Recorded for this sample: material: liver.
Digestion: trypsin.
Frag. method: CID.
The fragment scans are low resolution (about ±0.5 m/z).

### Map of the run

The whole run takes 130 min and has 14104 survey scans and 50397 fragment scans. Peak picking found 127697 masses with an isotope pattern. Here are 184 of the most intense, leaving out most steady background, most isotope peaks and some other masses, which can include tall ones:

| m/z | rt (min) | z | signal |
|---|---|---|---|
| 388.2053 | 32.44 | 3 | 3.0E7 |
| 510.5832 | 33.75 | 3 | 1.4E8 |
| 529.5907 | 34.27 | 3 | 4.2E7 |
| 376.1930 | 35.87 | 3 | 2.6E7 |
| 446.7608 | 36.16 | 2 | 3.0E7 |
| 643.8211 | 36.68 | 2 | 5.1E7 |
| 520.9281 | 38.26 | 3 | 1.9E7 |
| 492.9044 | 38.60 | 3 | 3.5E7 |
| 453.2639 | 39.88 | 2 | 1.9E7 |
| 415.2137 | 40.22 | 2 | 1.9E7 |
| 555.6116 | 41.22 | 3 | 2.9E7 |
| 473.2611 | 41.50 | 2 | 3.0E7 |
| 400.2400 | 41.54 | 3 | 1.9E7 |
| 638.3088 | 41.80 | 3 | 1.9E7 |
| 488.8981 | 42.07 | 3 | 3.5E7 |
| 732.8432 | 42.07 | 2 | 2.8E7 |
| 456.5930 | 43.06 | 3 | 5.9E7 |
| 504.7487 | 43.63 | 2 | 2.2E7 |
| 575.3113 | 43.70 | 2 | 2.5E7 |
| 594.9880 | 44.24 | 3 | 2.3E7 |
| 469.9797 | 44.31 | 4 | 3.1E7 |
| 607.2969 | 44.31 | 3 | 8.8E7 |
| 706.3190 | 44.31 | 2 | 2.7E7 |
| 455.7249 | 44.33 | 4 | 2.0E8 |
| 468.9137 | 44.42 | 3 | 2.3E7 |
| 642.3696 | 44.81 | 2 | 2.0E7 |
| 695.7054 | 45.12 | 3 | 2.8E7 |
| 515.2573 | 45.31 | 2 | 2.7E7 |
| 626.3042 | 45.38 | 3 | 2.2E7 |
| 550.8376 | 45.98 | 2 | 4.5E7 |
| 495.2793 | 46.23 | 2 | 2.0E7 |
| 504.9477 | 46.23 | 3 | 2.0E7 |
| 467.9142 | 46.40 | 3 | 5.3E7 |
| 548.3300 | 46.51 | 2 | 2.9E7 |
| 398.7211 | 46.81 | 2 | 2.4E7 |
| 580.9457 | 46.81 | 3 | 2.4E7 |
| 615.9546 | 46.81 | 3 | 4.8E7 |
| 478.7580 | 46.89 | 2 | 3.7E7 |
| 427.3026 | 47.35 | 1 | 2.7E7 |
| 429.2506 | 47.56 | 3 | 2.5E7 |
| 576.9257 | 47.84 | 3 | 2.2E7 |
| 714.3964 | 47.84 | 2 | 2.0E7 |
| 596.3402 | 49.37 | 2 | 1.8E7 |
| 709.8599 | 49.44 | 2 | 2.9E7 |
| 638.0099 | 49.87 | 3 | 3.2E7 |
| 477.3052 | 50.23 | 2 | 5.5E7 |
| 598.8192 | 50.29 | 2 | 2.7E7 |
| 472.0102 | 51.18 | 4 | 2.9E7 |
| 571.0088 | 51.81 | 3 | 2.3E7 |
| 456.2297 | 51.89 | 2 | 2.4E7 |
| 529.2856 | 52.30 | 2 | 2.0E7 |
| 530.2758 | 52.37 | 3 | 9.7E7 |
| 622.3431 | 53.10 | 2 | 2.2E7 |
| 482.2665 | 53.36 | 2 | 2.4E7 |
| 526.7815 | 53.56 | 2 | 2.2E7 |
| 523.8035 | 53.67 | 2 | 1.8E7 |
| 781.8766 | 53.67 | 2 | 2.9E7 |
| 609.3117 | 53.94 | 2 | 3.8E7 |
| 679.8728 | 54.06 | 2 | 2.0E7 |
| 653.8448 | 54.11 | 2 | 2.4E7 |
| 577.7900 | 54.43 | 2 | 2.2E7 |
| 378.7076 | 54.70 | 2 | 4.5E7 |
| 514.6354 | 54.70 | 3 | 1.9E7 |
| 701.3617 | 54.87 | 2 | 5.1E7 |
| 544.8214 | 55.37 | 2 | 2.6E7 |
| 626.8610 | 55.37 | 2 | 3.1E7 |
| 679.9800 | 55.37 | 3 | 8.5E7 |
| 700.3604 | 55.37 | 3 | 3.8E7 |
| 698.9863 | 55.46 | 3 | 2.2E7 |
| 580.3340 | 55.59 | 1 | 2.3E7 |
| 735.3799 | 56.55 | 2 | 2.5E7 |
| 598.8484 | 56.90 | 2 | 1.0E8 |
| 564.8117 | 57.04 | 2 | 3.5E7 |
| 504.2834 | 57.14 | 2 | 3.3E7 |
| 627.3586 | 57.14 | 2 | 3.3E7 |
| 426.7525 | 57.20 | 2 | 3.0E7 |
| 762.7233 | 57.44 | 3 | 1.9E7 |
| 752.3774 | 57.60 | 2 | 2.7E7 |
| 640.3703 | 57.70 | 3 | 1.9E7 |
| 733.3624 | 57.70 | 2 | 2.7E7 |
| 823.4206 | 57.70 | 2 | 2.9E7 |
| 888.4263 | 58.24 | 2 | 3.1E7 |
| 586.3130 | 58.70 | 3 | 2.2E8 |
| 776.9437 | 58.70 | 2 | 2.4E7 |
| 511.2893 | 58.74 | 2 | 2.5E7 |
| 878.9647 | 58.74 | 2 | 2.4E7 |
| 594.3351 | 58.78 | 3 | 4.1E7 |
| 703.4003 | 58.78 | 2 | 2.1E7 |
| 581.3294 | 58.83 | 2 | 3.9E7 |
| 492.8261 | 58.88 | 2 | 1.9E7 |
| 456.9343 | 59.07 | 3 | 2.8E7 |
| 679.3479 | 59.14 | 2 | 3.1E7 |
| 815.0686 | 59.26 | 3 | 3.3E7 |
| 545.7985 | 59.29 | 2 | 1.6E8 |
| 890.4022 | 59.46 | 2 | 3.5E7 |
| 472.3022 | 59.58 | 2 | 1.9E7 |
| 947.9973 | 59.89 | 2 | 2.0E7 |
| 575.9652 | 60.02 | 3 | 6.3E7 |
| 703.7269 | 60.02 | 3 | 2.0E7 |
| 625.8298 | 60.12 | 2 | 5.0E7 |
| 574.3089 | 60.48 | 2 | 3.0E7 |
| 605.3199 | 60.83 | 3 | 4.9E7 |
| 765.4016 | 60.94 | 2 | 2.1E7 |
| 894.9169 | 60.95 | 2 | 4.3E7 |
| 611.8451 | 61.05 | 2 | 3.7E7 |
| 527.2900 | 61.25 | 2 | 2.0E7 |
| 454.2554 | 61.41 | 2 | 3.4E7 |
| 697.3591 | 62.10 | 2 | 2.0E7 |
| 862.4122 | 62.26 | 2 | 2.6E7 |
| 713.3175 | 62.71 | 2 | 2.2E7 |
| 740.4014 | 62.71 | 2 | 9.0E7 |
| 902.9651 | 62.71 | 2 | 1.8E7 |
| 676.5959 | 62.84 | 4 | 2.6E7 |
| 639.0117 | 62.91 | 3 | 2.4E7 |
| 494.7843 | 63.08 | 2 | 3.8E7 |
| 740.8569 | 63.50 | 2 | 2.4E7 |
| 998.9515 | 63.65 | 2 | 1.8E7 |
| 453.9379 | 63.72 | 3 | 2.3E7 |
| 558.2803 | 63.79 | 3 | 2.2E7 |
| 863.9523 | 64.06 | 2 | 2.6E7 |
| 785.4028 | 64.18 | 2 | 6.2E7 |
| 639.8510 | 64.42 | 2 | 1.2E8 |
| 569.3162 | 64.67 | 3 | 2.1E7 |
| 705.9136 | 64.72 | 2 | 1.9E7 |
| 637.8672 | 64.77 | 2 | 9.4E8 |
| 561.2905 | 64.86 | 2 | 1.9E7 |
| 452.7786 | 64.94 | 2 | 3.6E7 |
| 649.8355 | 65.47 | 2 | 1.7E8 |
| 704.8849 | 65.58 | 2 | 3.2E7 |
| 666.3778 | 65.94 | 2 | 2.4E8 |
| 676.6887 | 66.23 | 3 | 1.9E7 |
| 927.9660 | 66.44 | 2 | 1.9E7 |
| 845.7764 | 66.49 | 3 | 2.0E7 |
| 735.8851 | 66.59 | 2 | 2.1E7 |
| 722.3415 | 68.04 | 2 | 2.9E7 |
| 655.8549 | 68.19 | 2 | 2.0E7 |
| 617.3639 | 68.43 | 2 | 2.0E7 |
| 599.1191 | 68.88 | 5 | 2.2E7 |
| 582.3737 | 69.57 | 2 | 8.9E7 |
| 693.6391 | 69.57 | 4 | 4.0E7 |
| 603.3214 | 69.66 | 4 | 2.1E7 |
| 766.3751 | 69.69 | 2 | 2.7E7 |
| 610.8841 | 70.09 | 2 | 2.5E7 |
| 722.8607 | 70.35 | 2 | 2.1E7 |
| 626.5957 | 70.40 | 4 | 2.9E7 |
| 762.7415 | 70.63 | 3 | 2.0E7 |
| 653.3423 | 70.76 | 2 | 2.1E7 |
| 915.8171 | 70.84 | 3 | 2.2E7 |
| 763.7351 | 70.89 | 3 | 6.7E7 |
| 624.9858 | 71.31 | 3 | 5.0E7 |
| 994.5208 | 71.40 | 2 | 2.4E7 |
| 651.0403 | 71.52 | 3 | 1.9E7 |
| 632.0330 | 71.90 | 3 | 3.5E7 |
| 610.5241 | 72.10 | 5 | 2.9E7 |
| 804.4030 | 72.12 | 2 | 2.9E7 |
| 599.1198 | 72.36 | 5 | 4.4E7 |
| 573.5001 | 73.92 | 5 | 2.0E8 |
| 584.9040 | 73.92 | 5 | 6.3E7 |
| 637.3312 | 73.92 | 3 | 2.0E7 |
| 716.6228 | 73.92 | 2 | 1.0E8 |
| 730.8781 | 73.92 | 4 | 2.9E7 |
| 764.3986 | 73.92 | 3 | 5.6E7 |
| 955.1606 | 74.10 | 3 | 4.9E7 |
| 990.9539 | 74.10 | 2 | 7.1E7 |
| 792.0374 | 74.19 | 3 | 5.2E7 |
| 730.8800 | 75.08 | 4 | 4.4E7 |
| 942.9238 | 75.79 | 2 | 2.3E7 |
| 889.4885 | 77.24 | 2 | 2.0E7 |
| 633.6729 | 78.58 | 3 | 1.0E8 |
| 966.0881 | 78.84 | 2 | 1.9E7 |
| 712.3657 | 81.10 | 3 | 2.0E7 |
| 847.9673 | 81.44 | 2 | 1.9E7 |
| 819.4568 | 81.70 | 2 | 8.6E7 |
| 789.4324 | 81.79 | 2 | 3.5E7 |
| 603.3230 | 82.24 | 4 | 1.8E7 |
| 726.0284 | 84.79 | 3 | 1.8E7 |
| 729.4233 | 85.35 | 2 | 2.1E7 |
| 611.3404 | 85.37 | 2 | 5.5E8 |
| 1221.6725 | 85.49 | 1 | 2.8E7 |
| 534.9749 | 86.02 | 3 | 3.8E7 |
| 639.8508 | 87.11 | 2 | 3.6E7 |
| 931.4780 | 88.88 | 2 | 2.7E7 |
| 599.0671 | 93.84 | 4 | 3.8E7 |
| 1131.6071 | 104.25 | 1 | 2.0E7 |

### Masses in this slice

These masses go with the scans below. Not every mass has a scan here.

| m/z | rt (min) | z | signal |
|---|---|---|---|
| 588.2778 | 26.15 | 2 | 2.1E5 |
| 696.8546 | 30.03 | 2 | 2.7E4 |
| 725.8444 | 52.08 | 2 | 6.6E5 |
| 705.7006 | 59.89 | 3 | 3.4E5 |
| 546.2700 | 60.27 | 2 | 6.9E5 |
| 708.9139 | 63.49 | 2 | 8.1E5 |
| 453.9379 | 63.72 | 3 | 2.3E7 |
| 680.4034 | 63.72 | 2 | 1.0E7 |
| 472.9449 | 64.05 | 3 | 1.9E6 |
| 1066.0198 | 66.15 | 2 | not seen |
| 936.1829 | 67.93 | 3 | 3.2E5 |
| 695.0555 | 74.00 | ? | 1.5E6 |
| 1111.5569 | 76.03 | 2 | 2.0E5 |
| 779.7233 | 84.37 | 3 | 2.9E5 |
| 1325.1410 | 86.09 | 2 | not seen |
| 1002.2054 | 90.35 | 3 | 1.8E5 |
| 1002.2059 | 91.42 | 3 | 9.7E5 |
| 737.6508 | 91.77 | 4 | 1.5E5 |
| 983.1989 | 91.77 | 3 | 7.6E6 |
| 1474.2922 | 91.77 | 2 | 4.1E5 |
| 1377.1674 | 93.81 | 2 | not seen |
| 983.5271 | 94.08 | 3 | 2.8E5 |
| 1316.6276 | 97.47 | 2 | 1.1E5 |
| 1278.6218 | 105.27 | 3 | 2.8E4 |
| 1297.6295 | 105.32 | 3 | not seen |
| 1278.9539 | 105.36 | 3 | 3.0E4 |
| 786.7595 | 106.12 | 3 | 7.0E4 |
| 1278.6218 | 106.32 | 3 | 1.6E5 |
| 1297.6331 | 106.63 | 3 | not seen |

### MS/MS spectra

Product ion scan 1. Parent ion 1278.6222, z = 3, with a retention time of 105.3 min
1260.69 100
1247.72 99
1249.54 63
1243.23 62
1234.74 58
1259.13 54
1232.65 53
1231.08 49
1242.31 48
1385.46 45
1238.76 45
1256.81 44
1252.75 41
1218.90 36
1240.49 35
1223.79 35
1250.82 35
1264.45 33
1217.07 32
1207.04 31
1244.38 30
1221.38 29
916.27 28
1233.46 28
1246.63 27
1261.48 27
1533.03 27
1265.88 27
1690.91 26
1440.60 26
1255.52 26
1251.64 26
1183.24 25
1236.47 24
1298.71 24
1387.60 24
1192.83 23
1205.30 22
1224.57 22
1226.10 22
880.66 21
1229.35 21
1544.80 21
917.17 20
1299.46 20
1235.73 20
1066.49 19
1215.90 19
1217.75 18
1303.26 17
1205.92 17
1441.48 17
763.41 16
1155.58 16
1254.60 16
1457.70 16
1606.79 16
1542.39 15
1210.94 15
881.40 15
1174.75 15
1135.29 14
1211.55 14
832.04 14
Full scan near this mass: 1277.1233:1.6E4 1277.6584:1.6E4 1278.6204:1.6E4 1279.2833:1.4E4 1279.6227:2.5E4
Identified fragments: 1298.71 = y11, 1385.46 = y12 +S, 1066.49 = y20++, 1232.65 = y23++ +NFA, 1440.60 = y27++
Match: ILEDLNAWSEAQNFANSVAC(cam)GSASPAELVQC(cam)LLQK (confidence 90%)

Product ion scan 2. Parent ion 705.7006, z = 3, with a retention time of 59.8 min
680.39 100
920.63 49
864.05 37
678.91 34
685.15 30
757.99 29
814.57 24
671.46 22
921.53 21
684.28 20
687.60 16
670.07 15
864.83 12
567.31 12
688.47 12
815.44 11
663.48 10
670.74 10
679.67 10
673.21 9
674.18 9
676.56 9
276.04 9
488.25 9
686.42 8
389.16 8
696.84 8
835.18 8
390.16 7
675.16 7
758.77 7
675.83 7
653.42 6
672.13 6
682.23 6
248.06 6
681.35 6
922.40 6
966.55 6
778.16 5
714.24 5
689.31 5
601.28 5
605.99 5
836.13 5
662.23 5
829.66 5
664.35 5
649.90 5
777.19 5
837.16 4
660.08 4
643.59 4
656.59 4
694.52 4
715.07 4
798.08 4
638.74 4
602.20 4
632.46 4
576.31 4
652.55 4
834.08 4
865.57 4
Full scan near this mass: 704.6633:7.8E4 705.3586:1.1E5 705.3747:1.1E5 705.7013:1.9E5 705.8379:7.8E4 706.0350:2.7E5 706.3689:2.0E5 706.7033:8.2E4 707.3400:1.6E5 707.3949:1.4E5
Identified fragments: 686.42 = y6, 757.99 = y14++, 814.57 = y15++ +L, 488.25 = b4, 601.28 = b5 +L, 248.06 = a2, 276.04 = y2 or b2, 389.16 = y3 or b3, 864.05 = y16++ or b16++, 920.63 = y17++ or b17++
Match: (cam)-AFIVLSPAYASHDPEALTR (confidence 35%)

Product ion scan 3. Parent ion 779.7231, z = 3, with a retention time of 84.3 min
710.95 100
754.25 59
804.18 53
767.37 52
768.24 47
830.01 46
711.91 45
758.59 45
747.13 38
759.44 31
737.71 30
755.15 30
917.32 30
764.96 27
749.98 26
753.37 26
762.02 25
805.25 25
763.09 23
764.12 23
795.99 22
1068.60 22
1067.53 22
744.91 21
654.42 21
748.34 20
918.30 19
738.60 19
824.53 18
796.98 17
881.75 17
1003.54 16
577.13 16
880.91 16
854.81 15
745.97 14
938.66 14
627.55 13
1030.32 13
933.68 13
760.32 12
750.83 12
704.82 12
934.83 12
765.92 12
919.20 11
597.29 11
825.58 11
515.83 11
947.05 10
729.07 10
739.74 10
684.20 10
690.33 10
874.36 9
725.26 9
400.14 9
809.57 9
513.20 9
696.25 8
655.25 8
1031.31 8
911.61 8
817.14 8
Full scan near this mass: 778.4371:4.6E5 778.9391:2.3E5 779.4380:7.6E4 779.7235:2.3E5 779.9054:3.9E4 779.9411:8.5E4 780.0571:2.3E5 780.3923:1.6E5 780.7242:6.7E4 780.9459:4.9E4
Identified fragments: 577.13 = y5, 690.33 = y6 +L, 747.13 = y7 +G, 804.18 = y8 +G, 917.32 = y9 +I, 597.29 = b8++, 710.95 = b10++ +NI, 767.37 = b11++ +I, 795.99 = b12++ +G, 824.53 = b13++ +G, 880.91 = b14++ +L, 938.66 = b15++ +D, 1067.53 = b17++ +EE, 515.83 = y10++ or b7++, 654.42 = y12++ or b9++, 1030.32 = y10 or b7, 805.25 = y8 13C, 918.30 = y9 13C
Match: (cam)-RFFPYYVYNIIGGLDEEGK (confidence 65%)

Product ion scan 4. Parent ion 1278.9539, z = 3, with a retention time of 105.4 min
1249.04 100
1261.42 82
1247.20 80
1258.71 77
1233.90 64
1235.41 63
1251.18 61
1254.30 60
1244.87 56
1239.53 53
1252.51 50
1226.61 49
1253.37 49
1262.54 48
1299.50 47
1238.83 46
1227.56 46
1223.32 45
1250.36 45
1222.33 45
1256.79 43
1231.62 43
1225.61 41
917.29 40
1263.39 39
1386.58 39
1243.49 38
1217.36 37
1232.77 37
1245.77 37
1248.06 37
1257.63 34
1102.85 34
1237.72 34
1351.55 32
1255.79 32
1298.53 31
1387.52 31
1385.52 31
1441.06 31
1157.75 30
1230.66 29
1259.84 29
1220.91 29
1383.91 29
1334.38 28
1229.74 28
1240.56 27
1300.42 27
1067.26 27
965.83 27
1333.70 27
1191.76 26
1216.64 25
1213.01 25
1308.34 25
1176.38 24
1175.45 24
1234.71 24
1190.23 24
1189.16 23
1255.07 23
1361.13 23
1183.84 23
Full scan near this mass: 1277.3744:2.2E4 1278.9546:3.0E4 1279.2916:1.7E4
Identified fragments: 1298.53 = y11, 1175.45 = y22++, 1308.34 = b25-H2O++
Match: ILEDLNAWSEAQNFANSVAC(cam)GSASPAELVQC(cam)LLQK at M+1 (confidence 35%); alternatively ILEDLN(deam)AWSEAQNFANSVAC(cam)GSASPAELVQC(cam)LLQK (confidence 5%)

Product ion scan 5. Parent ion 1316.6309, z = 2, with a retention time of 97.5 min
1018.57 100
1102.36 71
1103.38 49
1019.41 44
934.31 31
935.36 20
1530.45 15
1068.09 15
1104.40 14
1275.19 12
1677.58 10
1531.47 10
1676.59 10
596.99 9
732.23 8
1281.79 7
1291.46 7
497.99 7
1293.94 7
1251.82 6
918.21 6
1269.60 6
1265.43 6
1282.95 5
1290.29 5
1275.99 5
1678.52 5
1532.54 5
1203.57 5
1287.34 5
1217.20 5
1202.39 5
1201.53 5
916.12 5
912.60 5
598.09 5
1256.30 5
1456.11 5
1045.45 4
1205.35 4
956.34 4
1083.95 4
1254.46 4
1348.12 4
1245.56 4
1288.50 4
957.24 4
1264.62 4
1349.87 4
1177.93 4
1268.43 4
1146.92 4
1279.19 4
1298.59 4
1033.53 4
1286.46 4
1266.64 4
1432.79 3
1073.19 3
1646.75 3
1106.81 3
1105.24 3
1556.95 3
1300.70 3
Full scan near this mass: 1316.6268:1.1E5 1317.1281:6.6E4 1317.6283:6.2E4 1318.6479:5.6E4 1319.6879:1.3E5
Identified fragments: 732.23 = y8, 918.21 = y9 +W, 1102.36 = y11 +PS, 1201.53 = y12 +V, 1676.59 = y17, 1018.57 = y20++ +PDF, 1068.09 = y21++ +V, 497.99 = b4, 596.99 = b5 +V, 956.34 = b8 +PDF, 1530.45 = b14, 1256.30 = a12, 1103.38 = y11 13C, 1531.47 = b14 13C, 1677.58 = y17 13C
Match: (pyro)-QAEWVPDFGPSSFVPSWGATVTGAR (confidence 90%)

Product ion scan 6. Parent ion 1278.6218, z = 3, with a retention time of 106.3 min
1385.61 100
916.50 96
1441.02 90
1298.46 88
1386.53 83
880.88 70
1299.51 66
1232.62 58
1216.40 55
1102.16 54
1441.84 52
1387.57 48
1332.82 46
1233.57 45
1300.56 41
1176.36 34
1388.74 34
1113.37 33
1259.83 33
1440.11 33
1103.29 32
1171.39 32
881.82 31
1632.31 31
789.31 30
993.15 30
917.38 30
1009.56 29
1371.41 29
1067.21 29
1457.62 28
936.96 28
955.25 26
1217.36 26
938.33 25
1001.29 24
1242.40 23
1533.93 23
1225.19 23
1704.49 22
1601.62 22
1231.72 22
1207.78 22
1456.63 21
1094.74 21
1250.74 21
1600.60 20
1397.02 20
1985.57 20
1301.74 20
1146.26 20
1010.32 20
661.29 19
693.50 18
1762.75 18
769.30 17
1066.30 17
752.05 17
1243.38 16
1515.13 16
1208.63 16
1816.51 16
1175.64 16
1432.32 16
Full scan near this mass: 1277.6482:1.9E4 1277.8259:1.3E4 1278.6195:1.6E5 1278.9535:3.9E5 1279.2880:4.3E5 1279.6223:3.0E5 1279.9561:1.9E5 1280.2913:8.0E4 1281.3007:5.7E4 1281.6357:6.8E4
Same precursor as scan 1. Recurring here: that scan's y11, y12, y20++, y23++ and y27++.
Identified fragments: 661.29 = y5, 789.31 = y6 +Q, 1001.29 = y8 +LV, 1298.46 = y11 +PAE, 1385.61 = y12 +S, 693.50 = y12++, 1456.63 = y13 +A, 1600.60 = y15 +GS, 880.88 = y16++ +C(cam), 916.50 = y17++ +A, 1009.56 = y19++ +SV, 1066.30 = y20++ +N, 1102.16 = y21++ +A, 1175.64 = y22++ +F, 1232.62 = y23++ +N, 1397.02 = y26++ +EAQ, 1440.11 = y27++ +S, 769.30 = b7, 955.25 = b8 +W, 1171.39 = b10 +SE, 1242.40 = b11 +A, 1816.51 = b16, 1146.26 = b21++, 1225.19 = b23++ +SA, 938.33 = b8-NH3, 1243.38 = b11 13C, 1299.51 = y11 13C, 1386.53 = y12 13C, 1601.62 = y15 13C
Match: ILEDLNAWSEAQNFANSVAC(cam)GSASPAELVQC(cam)LLQK (confidence 99%)

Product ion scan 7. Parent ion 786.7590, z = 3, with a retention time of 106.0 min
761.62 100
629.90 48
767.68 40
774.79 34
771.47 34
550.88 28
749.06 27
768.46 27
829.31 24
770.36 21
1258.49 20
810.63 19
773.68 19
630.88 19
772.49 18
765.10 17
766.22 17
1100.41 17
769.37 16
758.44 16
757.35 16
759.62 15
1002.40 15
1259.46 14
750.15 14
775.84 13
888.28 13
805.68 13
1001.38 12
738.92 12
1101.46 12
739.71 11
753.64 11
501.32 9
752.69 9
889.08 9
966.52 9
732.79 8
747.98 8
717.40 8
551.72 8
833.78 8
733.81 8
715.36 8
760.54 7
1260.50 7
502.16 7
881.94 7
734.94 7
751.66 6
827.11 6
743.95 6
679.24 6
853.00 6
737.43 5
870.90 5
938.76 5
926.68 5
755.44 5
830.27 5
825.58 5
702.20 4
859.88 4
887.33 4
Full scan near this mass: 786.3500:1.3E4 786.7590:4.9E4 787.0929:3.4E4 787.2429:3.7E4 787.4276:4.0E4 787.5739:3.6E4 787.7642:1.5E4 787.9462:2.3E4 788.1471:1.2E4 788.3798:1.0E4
Identified fragments: 1258.49 = y11, 629.90 = y11++, 771.47 = y14++ +ALV, 888.28 = b8, 1100.41 = b10 +LV, 550.88 = b10++, 501.32 = y9++ or b9++, 829.31 = y15++ or b15++, 1001.38 = y9 or b9, 1101.46 = b10 13C, 1259.46 = y11 13C
Match: (cam)-FDVVLADALVPC(cam)GELLSELLK (confidence 35%)

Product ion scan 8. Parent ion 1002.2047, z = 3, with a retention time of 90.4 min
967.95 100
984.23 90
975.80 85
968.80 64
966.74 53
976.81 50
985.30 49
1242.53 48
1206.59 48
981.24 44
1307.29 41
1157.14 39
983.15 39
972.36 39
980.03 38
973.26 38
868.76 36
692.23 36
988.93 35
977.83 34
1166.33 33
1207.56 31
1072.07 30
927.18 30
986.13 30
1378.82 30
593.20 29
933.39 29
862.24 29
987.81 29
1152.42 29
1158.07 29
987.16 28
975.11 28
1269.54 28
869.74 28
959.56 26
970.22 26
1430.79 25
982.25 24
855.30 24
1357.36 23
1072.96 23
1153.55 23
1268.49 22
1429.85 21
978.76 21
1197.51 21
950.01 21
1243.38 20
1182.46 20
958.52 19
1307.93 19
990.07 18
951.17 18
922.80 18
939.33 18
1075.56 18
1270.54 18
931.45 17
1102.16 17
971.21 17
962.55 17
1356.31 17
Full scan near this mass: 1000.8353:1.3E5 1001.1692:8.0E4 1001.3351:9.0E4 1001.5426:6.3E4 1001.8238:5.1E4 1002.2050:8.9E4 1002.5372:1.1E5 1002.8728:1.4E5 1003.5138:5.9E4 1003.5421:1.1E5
Identified fragments: 593.20 = y5, 692.23 = y6 +V, 1268.49 = y11, 927.18 = y16++, 962.55 = y17++ +A, 1075.56 = y19++ +PE, 855.30 = b8, 1072.07 = b19++, 1157.14 = b21++ +GI, 1206.59 = b22++ +V, 1242.53 = b23++ +A, 1356.31 = b25++ +DL, 1429.85 = b26++ +F, 1197.51 = y10 or y21++
Match: TIVAINKDPEAPIFQVAD(cam)YGIVADLFK (confidence 40%)

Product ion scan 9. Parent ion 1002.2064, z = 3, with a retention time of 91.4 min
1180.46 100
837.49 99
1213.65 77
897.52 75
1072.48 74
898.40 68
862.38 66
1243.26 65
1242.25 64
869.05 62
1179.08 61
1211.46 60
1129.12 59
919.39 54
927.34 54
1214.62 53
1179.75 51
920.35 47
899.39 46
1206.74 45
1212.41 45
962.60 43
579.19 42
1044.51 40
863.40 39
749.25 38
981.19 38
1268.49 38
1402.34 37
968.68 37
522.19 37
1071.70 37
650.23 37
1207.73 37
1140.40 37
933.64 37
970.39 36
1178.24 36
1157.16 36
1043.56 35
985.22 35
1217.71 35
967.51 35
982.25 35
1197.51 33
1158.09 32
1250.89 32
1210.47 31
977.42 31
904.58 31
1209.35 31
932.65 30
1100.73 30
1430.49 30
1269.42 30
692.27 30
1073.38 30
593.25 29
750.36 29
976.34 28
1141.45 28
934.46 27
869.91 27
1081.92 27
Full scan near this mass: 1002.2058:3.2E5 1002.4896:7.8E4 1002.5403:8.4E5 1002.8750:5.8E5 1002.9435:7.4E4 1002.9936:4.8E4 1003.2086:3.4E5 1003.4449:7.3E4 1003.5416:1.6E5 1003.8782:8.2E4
Identified fragments: 522.19 = y4, 593.25 = y5 +A, 692.27 = y6 +V, 862.38 = y8 +GI, 1268.49 = y11 +AD(cam)Y, 927.34 = y16++, 962.60 = y17++ +A, 869.05 = b16++, 904.58 = b17++ +A, 1072.48 = b19++ +D(cam)Y, 1100.73 = b20++ +G, 1157.16 = b21++ +I, 1206.74 = b22++ +V, 1242.25 = b23++ +A, 1197.51 = y10 or y21++, 863.40 = y8 13C, 1269.42 = y11 13C
Match: TIVAINKDPEAPIFQVAD(cam)YGIVADLFK (confidence 15%); alternatively TIVAINKDPE(cam)APIFQVADYGIVADLFK (confidence 5%); alternatively (cam)-TIVAINKDPEAPIFQVADYGIVADLFK (confidence 5%)
Positional isomers that this scan does not fully resolve.

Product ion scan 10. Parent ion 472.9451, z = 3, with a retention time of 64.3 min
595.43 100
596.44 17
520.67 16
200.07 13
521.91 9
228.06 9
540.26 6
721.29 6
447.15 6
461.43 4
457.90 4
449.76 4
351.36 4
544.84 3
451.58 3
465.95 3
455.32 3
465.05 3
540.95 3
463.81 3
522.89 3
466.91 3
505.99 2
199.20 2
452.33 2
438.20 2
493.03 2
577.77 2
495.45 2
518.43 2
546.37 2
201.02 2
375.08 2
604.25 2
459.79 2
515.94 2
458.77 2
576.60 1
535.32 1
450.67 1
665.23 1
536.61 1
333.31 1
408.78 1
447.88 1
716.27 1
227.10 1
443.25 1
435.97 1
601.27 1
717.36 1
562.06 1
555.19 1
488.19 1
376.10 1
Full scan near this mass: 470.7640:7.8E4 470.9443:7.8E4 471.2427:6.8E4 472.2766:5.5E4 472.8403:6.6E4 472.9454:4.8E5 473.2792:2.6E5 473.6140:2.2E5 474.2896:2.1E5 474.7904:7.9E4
Identified fragments: 351.36 = y6++, 595.43 = y10++, 228.06 = b2 +(cam)-GL, 200.07 = a2
Match: (cam)-GLFIIDDKGILR (confidence 70%)

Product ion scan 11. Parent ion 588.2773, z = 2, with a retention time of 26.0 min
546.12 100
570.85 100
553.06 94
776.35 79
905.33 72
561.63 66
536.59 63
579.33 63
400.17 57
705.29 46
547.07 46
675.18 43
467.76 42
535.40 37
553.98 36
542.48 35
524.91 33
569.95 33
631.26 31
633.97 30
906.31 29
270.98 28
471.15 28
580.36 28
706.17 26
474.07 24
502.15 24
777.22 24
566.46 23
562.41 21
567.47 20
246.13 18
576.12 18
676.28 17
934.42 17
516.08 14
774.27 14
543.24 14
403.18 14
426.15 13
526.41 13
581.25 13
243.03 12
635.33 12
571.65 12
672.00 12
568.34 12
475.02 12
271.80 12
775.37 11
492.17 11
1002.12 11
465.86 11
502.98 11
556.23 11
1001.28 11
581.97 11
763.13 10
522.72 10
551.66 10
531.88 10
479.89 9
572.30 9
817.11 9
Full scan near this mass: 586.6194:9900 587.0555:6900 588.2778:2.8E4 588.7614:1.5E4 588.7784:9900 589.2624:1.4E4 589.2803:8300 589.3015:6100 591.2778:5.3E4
Identified fragments: 246.13 = y2 +AR, 474.07 = y4 +DI, 705.29 = y6 +AC(cam), 776.35 = y7 +A, 905.33 = y8 +E, 270.98 = b2 +(cam)-VN, 400.17 = b3 +E, 471.15 = b4 +A, 243.03 = a2, 579.33 = parent-H2O++, 706.17 = y6 13C, 777.22 = y7 13C, 906.31 = y8 13C
Match: (cam)-VNEAAC(cam)DIAR (confidence 65%)

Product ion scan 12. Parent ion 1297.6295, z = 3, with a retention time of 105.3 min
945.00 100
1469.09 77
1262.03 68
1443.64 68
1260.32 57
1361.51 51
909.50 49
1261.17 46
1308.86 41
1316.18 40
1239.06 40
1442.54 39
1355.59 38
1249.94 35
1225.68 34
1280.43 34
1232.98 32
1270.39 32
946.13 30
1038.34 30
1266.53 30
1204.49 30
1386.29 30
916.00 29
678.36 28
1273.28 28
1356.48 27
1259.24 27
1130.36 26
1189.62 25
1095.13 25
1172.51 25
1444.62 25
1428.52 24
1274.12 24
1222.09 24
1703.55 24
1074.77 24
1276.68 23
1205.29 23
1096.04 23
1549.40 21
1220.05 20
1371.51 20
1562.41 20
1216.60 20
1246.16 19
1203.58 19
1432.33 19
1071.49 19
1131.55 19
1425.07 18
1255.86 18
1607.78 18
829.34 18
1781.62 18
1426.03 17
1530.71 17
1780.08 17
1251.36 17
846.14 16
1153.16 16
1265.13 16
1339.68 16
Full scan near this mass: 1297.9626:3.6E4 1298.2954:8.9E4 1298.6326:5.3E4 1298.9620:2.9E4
Identified fragments: 1355.59 = y11, 678.36 = y11++, 1442.54 = y12 +S, 909.50 = y16++, 945.00 = y17++ +A, 1038.34 = y19++ +SV, 1095.13 = y20++ +N, 1130.36 = y21++ +A, 1204.49 = y22++ +F, 1425.07 = y26++, 1469.09 = y27++ +S, 1189.62 = b22++, 1356.48 = y11 13C
Match: ILEDLNAWSEAQNFANSVAC(cam)GSASPAE(cam)LVQC(cam)LLQK (confidence 20%); alternatively ILEDLNAWSEAQNFANSVAC(cam)GSASPAELVQC(cam)LLQK(cam) (confidence 10%)
Positional isomers that this scan does not fully resolve.

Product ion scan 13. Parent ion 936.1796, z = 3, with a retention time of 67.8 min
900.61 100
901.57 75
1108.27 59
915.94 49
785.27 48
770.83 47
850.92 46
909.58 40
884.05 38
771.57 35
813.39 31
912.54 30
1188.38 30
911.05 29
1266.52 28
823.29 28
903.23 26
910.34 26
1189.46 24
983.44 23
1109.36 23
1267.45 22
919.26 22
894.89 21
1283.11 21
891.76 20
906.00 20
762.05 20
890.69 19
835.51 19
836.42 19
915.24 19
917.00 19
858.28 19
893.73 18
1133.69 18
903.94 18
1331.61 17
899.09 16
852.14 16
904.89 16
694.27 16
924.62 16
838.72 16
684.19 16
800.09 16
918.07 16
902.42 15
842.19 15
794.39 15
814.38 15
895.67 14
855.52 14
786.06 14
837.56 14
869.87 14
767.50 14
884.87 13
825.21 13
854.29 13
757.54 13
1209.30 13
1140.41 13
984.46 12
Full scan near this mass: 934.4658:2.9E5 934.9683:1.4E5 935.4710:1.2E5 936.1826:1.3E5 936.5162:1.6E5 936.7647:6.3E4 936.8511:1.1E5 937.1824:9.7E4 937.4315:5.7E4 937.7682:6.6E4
Identified fragments: 813.39 = y9, 983.44 = y11 +GI, 770.83 = y17++, 835.51 = y18++ +E, 1133.69 = y24++, 1266.52 = b12, 912.54 = b18++, 814.38 = y9 13C, 984.46 = y11 13C, 1267.45 = b12 13C
Match: (cam)-AGNLKPGDTIIEPTSGNTGIGLALAAAVK (confidence 35%)

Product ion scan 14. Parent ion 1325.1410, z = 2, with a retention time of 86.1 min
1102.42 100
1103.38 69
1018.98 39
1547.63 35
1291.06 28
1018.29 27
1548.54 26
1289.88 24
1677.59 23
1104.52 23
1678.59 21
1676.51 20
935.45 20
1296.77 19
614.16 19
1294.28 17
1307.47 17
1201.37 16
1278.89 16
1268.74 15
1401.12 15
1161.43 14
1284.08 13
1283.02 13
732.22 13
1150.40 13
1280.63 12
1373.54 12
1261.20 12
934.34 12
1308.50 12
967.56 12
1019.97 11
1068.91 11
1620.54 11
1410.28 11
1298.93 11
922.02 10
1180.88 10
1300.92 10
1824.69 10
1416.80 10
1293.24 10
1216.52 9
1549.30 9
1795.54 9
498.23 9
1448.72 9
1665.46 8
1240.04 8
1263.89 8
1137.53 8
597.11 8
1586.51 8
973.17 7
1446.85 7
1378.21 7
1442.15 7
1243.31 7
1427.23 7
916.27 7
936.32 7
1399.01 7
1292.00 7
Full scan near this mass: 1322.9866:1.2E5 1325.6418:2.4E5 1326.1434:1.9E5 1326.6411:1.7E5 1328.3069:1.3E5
Compared with scan 5, the neutral mass is about 17.02 Da heavier. The peaks in common include scan 5's y8, y11, y12 and y20++. Moved by the same mass: scan 5's b5 to 614.16, b8 to 973.17, b14 to 1547.63.
Identified fragments: 732.22 = y8, 1102.42 = y11 +PSW, 1201.37 = y12 +V, 1018.98 = y20++, 1161.43 = y22++ +WV, 1261.20 = y24++ +AE, 614.16 = b5, 973.17 = b8 +PDF, 1547.63 = b14, 597.11 = b5-NH3, 1103.38 = y11 13C, 1548.54 = b14 13C
Match: QAEWVPDFGPSSFVPSWGATVTGAR (confidence 90%)

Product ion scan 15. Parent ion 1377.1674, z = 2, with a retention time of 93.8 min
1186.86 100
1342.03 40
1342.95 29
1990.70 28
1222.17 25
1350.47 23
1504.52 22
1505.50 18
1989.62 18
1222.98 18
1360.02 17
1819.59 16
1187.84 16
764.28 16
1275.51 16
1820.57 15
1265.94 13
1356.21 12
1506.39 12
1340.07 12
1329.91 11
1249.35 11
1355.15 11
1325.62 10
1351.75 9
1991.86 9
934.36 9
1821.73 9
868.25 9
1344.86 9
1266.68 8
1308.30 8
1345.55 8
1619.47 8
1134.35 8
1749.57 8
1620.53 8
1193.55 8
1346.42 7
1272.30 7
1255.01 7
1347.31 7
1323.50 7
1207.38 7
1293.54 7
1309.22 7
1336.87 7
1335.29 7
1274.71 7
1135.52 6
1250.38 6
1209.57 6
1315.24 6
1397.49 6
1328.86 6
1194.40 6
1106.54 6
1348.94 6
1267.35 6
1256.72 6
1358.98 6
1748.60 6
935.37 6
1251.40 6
Identified fragments: 1207.38 = y11, 1308.30 = y12 +T, 1504.52 = y14 +PV, 1619.47 = y15 +D, 1748.60 = y16 +E, 1819.59 = y17 +A, 1989.62 = y19 +GI, 1186.86 = y22++ +PWV, 1222.17 = y23++ +A, 764.28 = b6, 934.36 = b8 +GI, 1134.35 = b10 +AE, 1249.35 = b11 +D, 935.37 = b8 13C, 1135.52 = b10 13C, 1250.38 = b11 13C, 1309.22 = y12 13C, 1505.50 = y14 13C, 1620.53 = y15 13C, 1820.57 = y17 13C
Match: YFAPWVGIAEDPVTGSAHTVLSSYW (confidence 99%)

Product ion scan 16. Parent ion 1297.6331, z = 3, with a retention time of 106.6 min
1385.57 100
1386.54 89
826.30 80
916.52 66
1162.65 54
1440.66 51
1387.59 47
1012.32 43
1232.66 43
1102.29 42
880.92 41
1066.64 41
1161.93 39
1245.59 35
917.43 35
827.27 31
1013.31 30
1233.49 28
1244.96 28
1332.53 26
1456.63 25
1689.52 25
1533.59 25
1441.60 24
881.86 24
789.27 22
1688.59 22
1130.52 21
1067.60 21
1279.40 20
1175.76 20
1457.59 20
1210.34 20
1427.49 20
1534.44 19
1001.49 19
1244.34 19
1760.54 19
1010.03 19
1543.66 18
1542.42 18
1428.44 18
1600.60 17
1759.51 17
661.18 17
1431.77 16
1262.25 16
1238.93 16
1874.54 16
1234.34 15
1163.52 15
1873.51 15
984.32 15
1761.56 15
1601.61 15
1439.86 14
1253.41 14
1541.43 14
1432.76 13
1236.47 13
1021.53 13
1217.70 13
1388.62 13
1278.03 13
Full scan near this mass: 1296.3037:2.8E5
Against scan 1, this peptide measures about 57.03 Da heavier. The peaks in common include scan 1's y12, y20++, y23++ and y27++.
Identified fragments: 661.18 = y5, 789.27 = y6 +Q, 1001.49 = y8 +LV, 1130.52 = y9 +E, 1385.57 = y12 +SPA, 1456.63 = y13 +A, 1600.60 = y15 +GS, 880.92 = y16++ +C(cam), 916.52 = y17++ +A, 1066.64 = y20++ +NSV, 1102.29 = y21++ +A, 1175.76 = y22++ +F, 1232.66 = y23++ +N, 1332.53 = y25++ +AQ, 1440.66 = y27++ +SE, 1533.59 = y28++ +W, 826.30 = b7, 1012.32 = b8 +W, 1427.49 = b12, 1541.43 = b13 +N, 1688.59 = b14 +F, 1759.51 = b15 +A, 1253.41 = b23++, 1021.53 = b18-H2O++, 984.32 = a8 or y8-NH3, 827.27 = b7 13C, 1013.31 = b8 13C, 1386.54 = y12 13C, 1428.44 = b12 13C, 1457.59 = y13 13C, 1601.61 = y15 13C, 1689.52 = b14 13C
Match: (cam)-ILEDLNAWSEAQNFANSVAC(cam)GSASPAELVQC(cam)LLQK (confidence 70%)

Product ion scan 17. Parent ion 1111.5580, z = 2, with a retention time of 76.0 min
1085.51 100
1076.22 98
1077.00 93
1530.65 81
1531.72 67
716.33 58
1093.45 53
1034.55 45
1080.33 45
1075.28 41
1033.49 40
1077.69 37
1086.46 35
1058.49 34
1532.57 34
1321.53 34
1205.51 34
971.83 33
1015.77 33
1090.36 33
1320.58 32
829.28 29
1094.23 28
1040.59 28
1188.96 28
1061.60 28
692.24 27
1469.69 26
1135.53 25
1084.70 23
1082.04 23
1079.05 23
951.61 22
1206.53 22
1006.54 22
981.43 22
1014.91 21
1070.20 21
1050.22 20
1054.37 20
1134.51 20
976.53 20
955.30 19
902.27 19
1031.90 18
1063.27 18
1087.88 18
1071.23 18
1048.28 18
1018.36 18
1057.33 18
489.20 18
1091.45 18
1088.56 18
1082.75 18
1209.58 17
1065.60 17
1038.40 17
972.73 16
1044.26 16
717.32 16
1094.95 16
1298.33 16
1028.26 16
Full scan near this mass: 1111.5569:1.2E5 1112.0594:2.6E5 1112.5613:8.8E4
Identified fragments: 489.20 = y4, 716.33 = y6 +NI, 829.28 = y7 +I, 976.53 = y8 +F, 1033.49 = y9 +G, 1134.51 = y10 +T, 1205.51 = y11 +A, 1320.58 = y12 +D, 1530.65 = y14 +PI, 692.24 = b6, 902.27 = b8 +PI, 1206.53 = y11 13C, 1531.72 = y14 13C
Match: VQGDYEPIDATGFININSLR (confidence 99%)

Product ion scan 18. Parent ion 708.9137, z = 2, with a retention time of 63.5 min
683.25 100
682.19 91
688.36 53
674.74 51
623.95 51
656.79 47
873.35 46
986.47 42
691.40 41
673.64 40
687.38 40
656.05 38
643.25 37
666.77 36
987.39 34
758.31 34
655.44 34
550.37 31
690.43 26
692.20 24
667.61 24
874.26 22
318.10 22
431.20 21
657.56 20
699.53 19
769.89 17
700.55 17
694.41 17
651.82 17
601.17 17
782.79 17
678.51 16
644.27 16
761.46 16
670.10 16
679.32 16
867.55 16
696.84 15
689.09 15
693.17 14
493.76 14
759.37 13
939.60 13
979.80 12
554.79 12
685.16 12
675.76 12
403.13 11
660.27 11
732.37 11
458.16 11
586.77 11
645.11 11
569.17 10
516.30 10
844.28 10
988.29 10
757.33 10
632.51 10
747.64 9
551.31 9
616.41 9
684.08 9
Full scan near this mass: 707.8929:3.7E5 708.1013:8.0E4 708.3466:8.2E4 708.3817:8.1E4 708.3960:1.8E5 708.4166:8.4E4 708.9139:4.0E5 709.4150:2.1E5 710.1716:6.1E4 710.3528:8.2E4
Identified fragments: 458.16 = y4, 643.25 = y5 +K(cam), 758.31 = y6 +D, 873.35 = y7 +D, 986.47 = y8 +I, 493.76 = y8++, 550.37 = y9++ +I, 623.95 = y10++ +F, 318.10 = b3 +GLF, 431.20 = b4 +I, 403.13 = a4, 516.30 = a5, 644.27 = y5 13C, 759.37 = y6 13C, 874.26 = y7 13C
Match: GLFIIDDK(cam)GILR (confidence 60%); alternatively GLFIIDD(cam)KGILR (confidence 10%)
Positional isomers that this scan does not fully resolve.

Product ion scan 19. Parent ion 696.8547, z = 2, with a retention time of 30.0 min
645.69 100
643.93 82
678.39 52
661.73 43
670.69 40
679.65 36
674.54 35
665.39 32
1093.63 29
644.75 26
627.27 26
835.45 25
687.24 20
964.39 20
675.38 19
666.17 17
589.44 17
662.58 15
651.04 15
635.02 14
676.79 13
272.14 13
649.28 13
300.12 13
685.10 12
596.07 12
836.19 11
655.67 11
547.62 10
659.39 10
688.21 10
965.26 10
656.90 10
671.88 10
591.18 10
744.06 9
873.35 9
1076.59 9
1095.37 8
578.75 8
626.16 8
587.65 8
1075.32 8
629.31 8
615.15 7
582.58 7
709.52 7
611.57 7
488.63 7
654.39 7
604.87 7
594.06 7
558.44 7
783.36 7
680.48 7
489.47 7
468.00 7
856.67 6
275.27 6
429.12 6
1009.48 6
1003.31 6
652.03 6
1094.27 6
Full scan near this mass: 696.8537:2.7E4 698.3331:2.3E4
Identified fragments: 275.27 = y2 +KK, 649.28 = y5 +QFV, 835.45 = y7 +GE, 964.39 = y8 +E, 1093.63 = y9 +E, 300.12 = b2 +(cam)-LE, 429.12 = b3 +E, 558.44 = b4 +E, 615.15 = b5 +G, 1076.59 = y9-NH3, 272.14 = a2, 965.26 = y8 13C
Match: (cam)-LEEEGEQFVKK (confidence 35%)

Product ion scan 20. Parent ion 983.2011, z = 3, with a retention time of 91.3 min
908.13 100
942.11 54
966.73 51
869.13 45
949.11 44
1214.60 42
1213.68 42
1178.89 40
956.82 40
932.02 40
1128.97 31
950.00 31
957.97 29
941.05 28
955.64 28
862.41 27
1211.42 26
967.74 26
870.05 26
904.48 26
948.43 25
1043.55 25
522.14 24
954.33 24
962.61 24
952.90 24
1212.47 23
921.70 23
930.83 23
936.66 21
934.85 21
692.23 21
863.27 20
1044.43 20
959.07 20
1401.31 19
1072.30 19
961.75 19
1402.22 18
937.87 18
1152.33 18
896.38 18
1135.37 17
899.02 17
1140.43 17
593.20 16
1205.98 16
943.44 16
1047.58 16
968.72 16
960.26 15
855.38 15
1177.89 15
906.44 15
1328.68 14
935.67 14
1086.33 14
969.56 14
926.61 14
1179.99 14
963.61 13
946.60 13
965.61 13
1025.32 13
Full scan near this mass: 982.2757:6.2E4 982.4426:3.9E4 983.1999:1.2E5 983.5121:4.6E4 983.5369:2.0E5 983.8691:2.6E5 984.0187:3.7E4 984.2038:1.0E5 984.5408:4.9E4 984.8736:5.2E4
Identified fragments: 522.14 = y4, 593.20 = y5 +A, 692.23 = y6 +V, 862.41 = y8 +GI, 1025.32 = y9 +Y, 1140.43 = y10 +D, 1211.42 = y11 +A, 855.38 = b8, 1152.33 = b11 +PEA, 869.13 = b16++, 904.48 = b17++ +A, 1043.55 = b19++ +DY, 1072.30 = b20++ +G, 1128.97 = b21++ +I, 1177.89 = b22++ +V, 1213.68 = b23++ +A, 1401.31 = b26++ +DLF, 1212.47 = y11 13C
Match: TIVAINKDPEAPIFQVADYGIVADLFK (confidence 90%)

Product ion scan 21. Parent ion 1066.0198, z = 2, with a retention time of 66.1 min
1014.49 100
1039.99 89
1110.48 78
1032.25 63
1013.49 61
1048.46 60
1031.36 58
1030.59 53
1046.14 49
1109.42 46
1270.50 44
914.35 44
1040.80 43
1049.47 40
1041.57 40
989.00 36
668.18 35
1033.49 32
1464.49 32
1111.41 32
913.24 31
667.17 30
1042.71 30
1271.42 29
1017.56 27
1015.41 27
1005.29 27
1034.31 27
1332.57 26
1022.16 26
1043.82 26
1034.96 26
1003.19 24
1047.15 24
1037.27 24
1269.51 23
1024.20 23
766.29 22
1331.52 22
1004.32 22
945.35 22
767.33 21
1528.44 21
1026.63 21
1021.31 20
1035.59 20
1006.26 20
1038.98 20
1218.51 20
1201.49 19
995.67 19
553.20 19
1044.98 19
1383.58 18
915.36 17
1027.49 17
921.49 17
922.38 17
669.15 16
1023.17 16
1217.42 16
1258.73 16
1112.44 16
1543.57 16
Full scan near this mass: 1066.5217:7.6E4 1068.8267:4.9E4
Identified fragments: 553.20 = y5, 668.18 = y6 +N(deam), 767.33 = y7 +V, 914.35 = y8 +F, 1013.49 = y9 +V, 1110.48 = y10 +P, 1270.50 = y11 +C(cam), 1383.58 = y12 +L, 1543.57 = y13 +C(cam), 1021.31 = b9, 1217.42 = b11 +PV, 669.15 = y6 13C, 915.36 = y8 13C, 1111.41 = y10 13C, 1271.42 = y11 13C
Match: TGIQTSC(cam)LC(cam)PVFVN(deam)TGFTK (confidence 75%)

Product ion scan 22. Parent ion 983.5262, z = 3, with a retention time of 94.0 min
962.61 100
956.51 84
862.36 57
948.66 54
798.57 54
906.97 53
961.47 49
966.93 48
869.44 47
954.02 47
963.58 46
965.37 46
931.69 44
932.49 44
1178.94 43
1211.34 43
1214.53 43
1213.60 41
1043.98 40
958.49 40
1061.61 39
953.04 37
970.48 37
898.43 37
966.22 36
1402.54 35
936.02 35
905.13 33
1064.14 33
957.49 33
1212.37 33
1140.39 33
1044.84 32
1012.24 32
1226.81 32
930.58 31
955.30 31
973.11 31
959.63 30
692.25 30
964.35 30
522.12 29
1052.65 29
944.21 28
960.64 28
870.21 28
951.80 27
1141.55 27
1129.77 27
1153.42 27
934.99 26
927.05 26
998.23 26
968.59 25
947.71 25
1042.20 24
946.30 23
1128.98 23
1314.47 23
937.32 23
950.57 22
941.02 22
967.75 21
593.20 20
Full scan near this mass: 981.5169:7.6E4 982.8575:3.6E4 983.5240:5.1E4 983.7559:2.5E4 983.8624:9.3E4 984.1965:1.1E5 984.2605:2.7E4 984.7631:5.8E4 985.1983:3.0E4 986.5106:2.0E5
Compared with scan 20, this peptide measures about 0.98 Da heavier. Shared peaks include that scan's b19++, b21++, y4, y5, y6, y8, y10 and y11.
Identified fragments: 522.12 = y4, 593.20 = y5 +A, 692.25 = y6 +V, 862.36 = y8 +GI, 1140.39 = y10 +DY, 1211.34 = y11 +A, 898.43 = y16++, 998.23 = y18++ +EA, 1153.42 = b11, 869.44 = b16++, 905.13 = b17++ +A, 962.61 = b18++ +D, 1043.98 = b19++ +Y, 1128.98 = b21++ +GI, 1178.94 = b22++ +V, 1214.53 = b23++ +A, 1141.55 = y10 13C, 1212.37 = y11 13C
Match: TIVAIN(deam)KDPEAPIFQVADYGIVADLFK (confidence 70%)

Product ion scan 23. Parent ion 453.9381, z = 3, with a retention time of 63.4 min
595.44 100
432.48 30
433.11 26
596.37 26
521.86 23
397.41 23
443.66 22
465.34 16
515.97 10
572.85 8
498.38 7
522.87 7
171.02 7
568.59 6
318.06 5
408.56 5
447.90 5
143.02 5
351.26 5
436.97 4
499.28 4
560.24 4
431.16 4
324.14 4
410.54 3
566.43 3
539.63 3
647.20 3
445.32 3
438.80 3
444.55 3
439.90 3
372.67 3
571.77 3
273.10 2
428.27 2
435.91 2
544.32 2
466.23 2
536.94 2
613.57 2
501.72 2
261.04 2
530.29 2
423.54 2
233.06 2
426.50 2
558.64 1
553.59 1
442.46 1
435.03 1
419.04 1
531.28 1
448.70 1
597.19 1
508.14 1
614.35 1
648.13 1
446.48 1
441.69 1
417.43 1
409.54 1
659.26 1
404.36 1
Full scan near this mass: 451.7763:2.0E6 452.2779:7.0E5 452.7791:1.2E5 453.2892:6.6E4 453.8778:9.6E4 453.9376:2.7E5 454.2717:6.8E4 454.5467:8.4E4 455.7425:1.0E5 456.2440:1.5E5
Identified fragments: 351.26 = y6++, 465.34 = y8++ +ID, 521.86 = y9++ +I, 595.44 = y10++ +F, 397.41 = y10+++, 171.02 = b2 +GL, 318.06 = b3 +F, 431.16 = b4 +I, 544.32 = b5 +I, 143.02 = a2
Match: GLFIIDDKGILR (confidence 99%)

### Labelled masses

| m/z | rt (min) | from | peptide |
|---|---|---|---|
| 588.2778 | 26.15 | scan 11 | (cam)-VNEAAC(cam)DIAR (uncertain) |
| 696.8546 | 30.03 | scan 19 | (cam)-LEEEGEQFVKK (only a guess) |
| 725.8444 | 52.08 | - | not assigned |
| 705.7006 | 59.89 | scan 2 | (cam)-AFIVLSPAYASHDPEALTR (only a guess) |
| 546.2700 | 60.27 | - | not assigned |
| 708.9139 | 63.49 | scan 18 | GLFIIDDK(cam)GILR (uncertain) |
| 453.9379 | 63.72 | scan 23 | GLFIIDDKGILR |
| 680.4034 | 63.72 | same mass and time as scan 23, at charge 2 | GLFIIDDKGILR |
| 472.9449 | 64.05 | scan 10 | (cam)-GLFIIDDKGILR (uncertain) |
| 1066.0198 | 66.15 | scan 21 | TGIQTSC(cam)LC(cam)PVFVN(deam)TGFTK (uncertain) |
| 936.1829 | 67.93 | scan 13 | (cam)-AGNLKPGDTIIEPTSGNTGIGLALAAAVK (only a guess) |
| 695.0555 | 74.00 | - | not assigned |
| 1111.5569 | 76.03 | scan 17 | VQGDYEPIDATGFININSLR |
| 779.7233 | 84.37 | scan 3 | (cam)-RFFPYYVYNIIGGLDEEGK (uncertain) |
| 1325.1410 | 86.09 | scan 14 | QAEWVPDFGPSSFVPSWGATVTGAR |
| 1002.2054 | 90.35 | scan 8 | TIVAINKDPEAPIFQVAD(cam)YGIVADLFK (only a guess) |
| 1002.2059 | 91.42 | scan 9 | TIVAINKDPEAPIFQVAD(cam)YGIVADLFK (only a guess) |
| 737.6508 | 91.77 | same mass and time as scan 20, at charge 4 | TIVAINKDPEAPIFQVADYGIVADLFK |
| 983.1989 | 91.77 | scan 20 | TIVAINKDPEAPIFQVADYGIVADLFK |
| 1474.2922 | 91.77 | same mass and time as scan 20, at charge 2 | TIVAINKDPEAPIFQVADYGIVADLFK |
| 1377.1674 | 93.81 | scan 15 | YFAPWVGIAEDPVTGSAHTVLSSYW |
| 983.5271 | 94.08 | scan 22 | TIVAIN(deam)KDPEAPIFQVADYGIVADLFK (uncertain) |
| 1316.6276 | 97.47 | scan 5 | (pyro)-QAEWVPDFGPSSFVPSWGATVTGAR |
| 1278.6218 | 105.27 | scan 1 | ILEDLNAWSEAQNFANSVAC(cam)GSASPAELVQC(cam)LLQK |
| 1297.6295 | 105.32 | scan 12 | ILEDLNAWSEAQNFANSVAC(cam)GSASPAE(cam)LVQC(cam)LLQK (only a guess) |
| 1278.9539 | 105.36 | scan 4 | ILEDLNAWSEAQNFANSVAC(cam)GSASPAELVQC(cam)LLQK at M+1 (only a guess) |
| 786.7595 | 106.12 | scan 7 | (cam)-FDVVLADALVPC(cam)GELLSELLK (only a guess) |
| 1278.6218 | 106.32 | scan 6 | ILEDLNAWSEAQNFANSVAC(cam)GSASPAELVQC(cam)LLQK |
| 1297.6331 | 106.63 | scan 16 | (cam)-ILEDLNAWSEAQNFANSVAC(cam)GSASPAELVQC(cam)LLQK (uncertain) |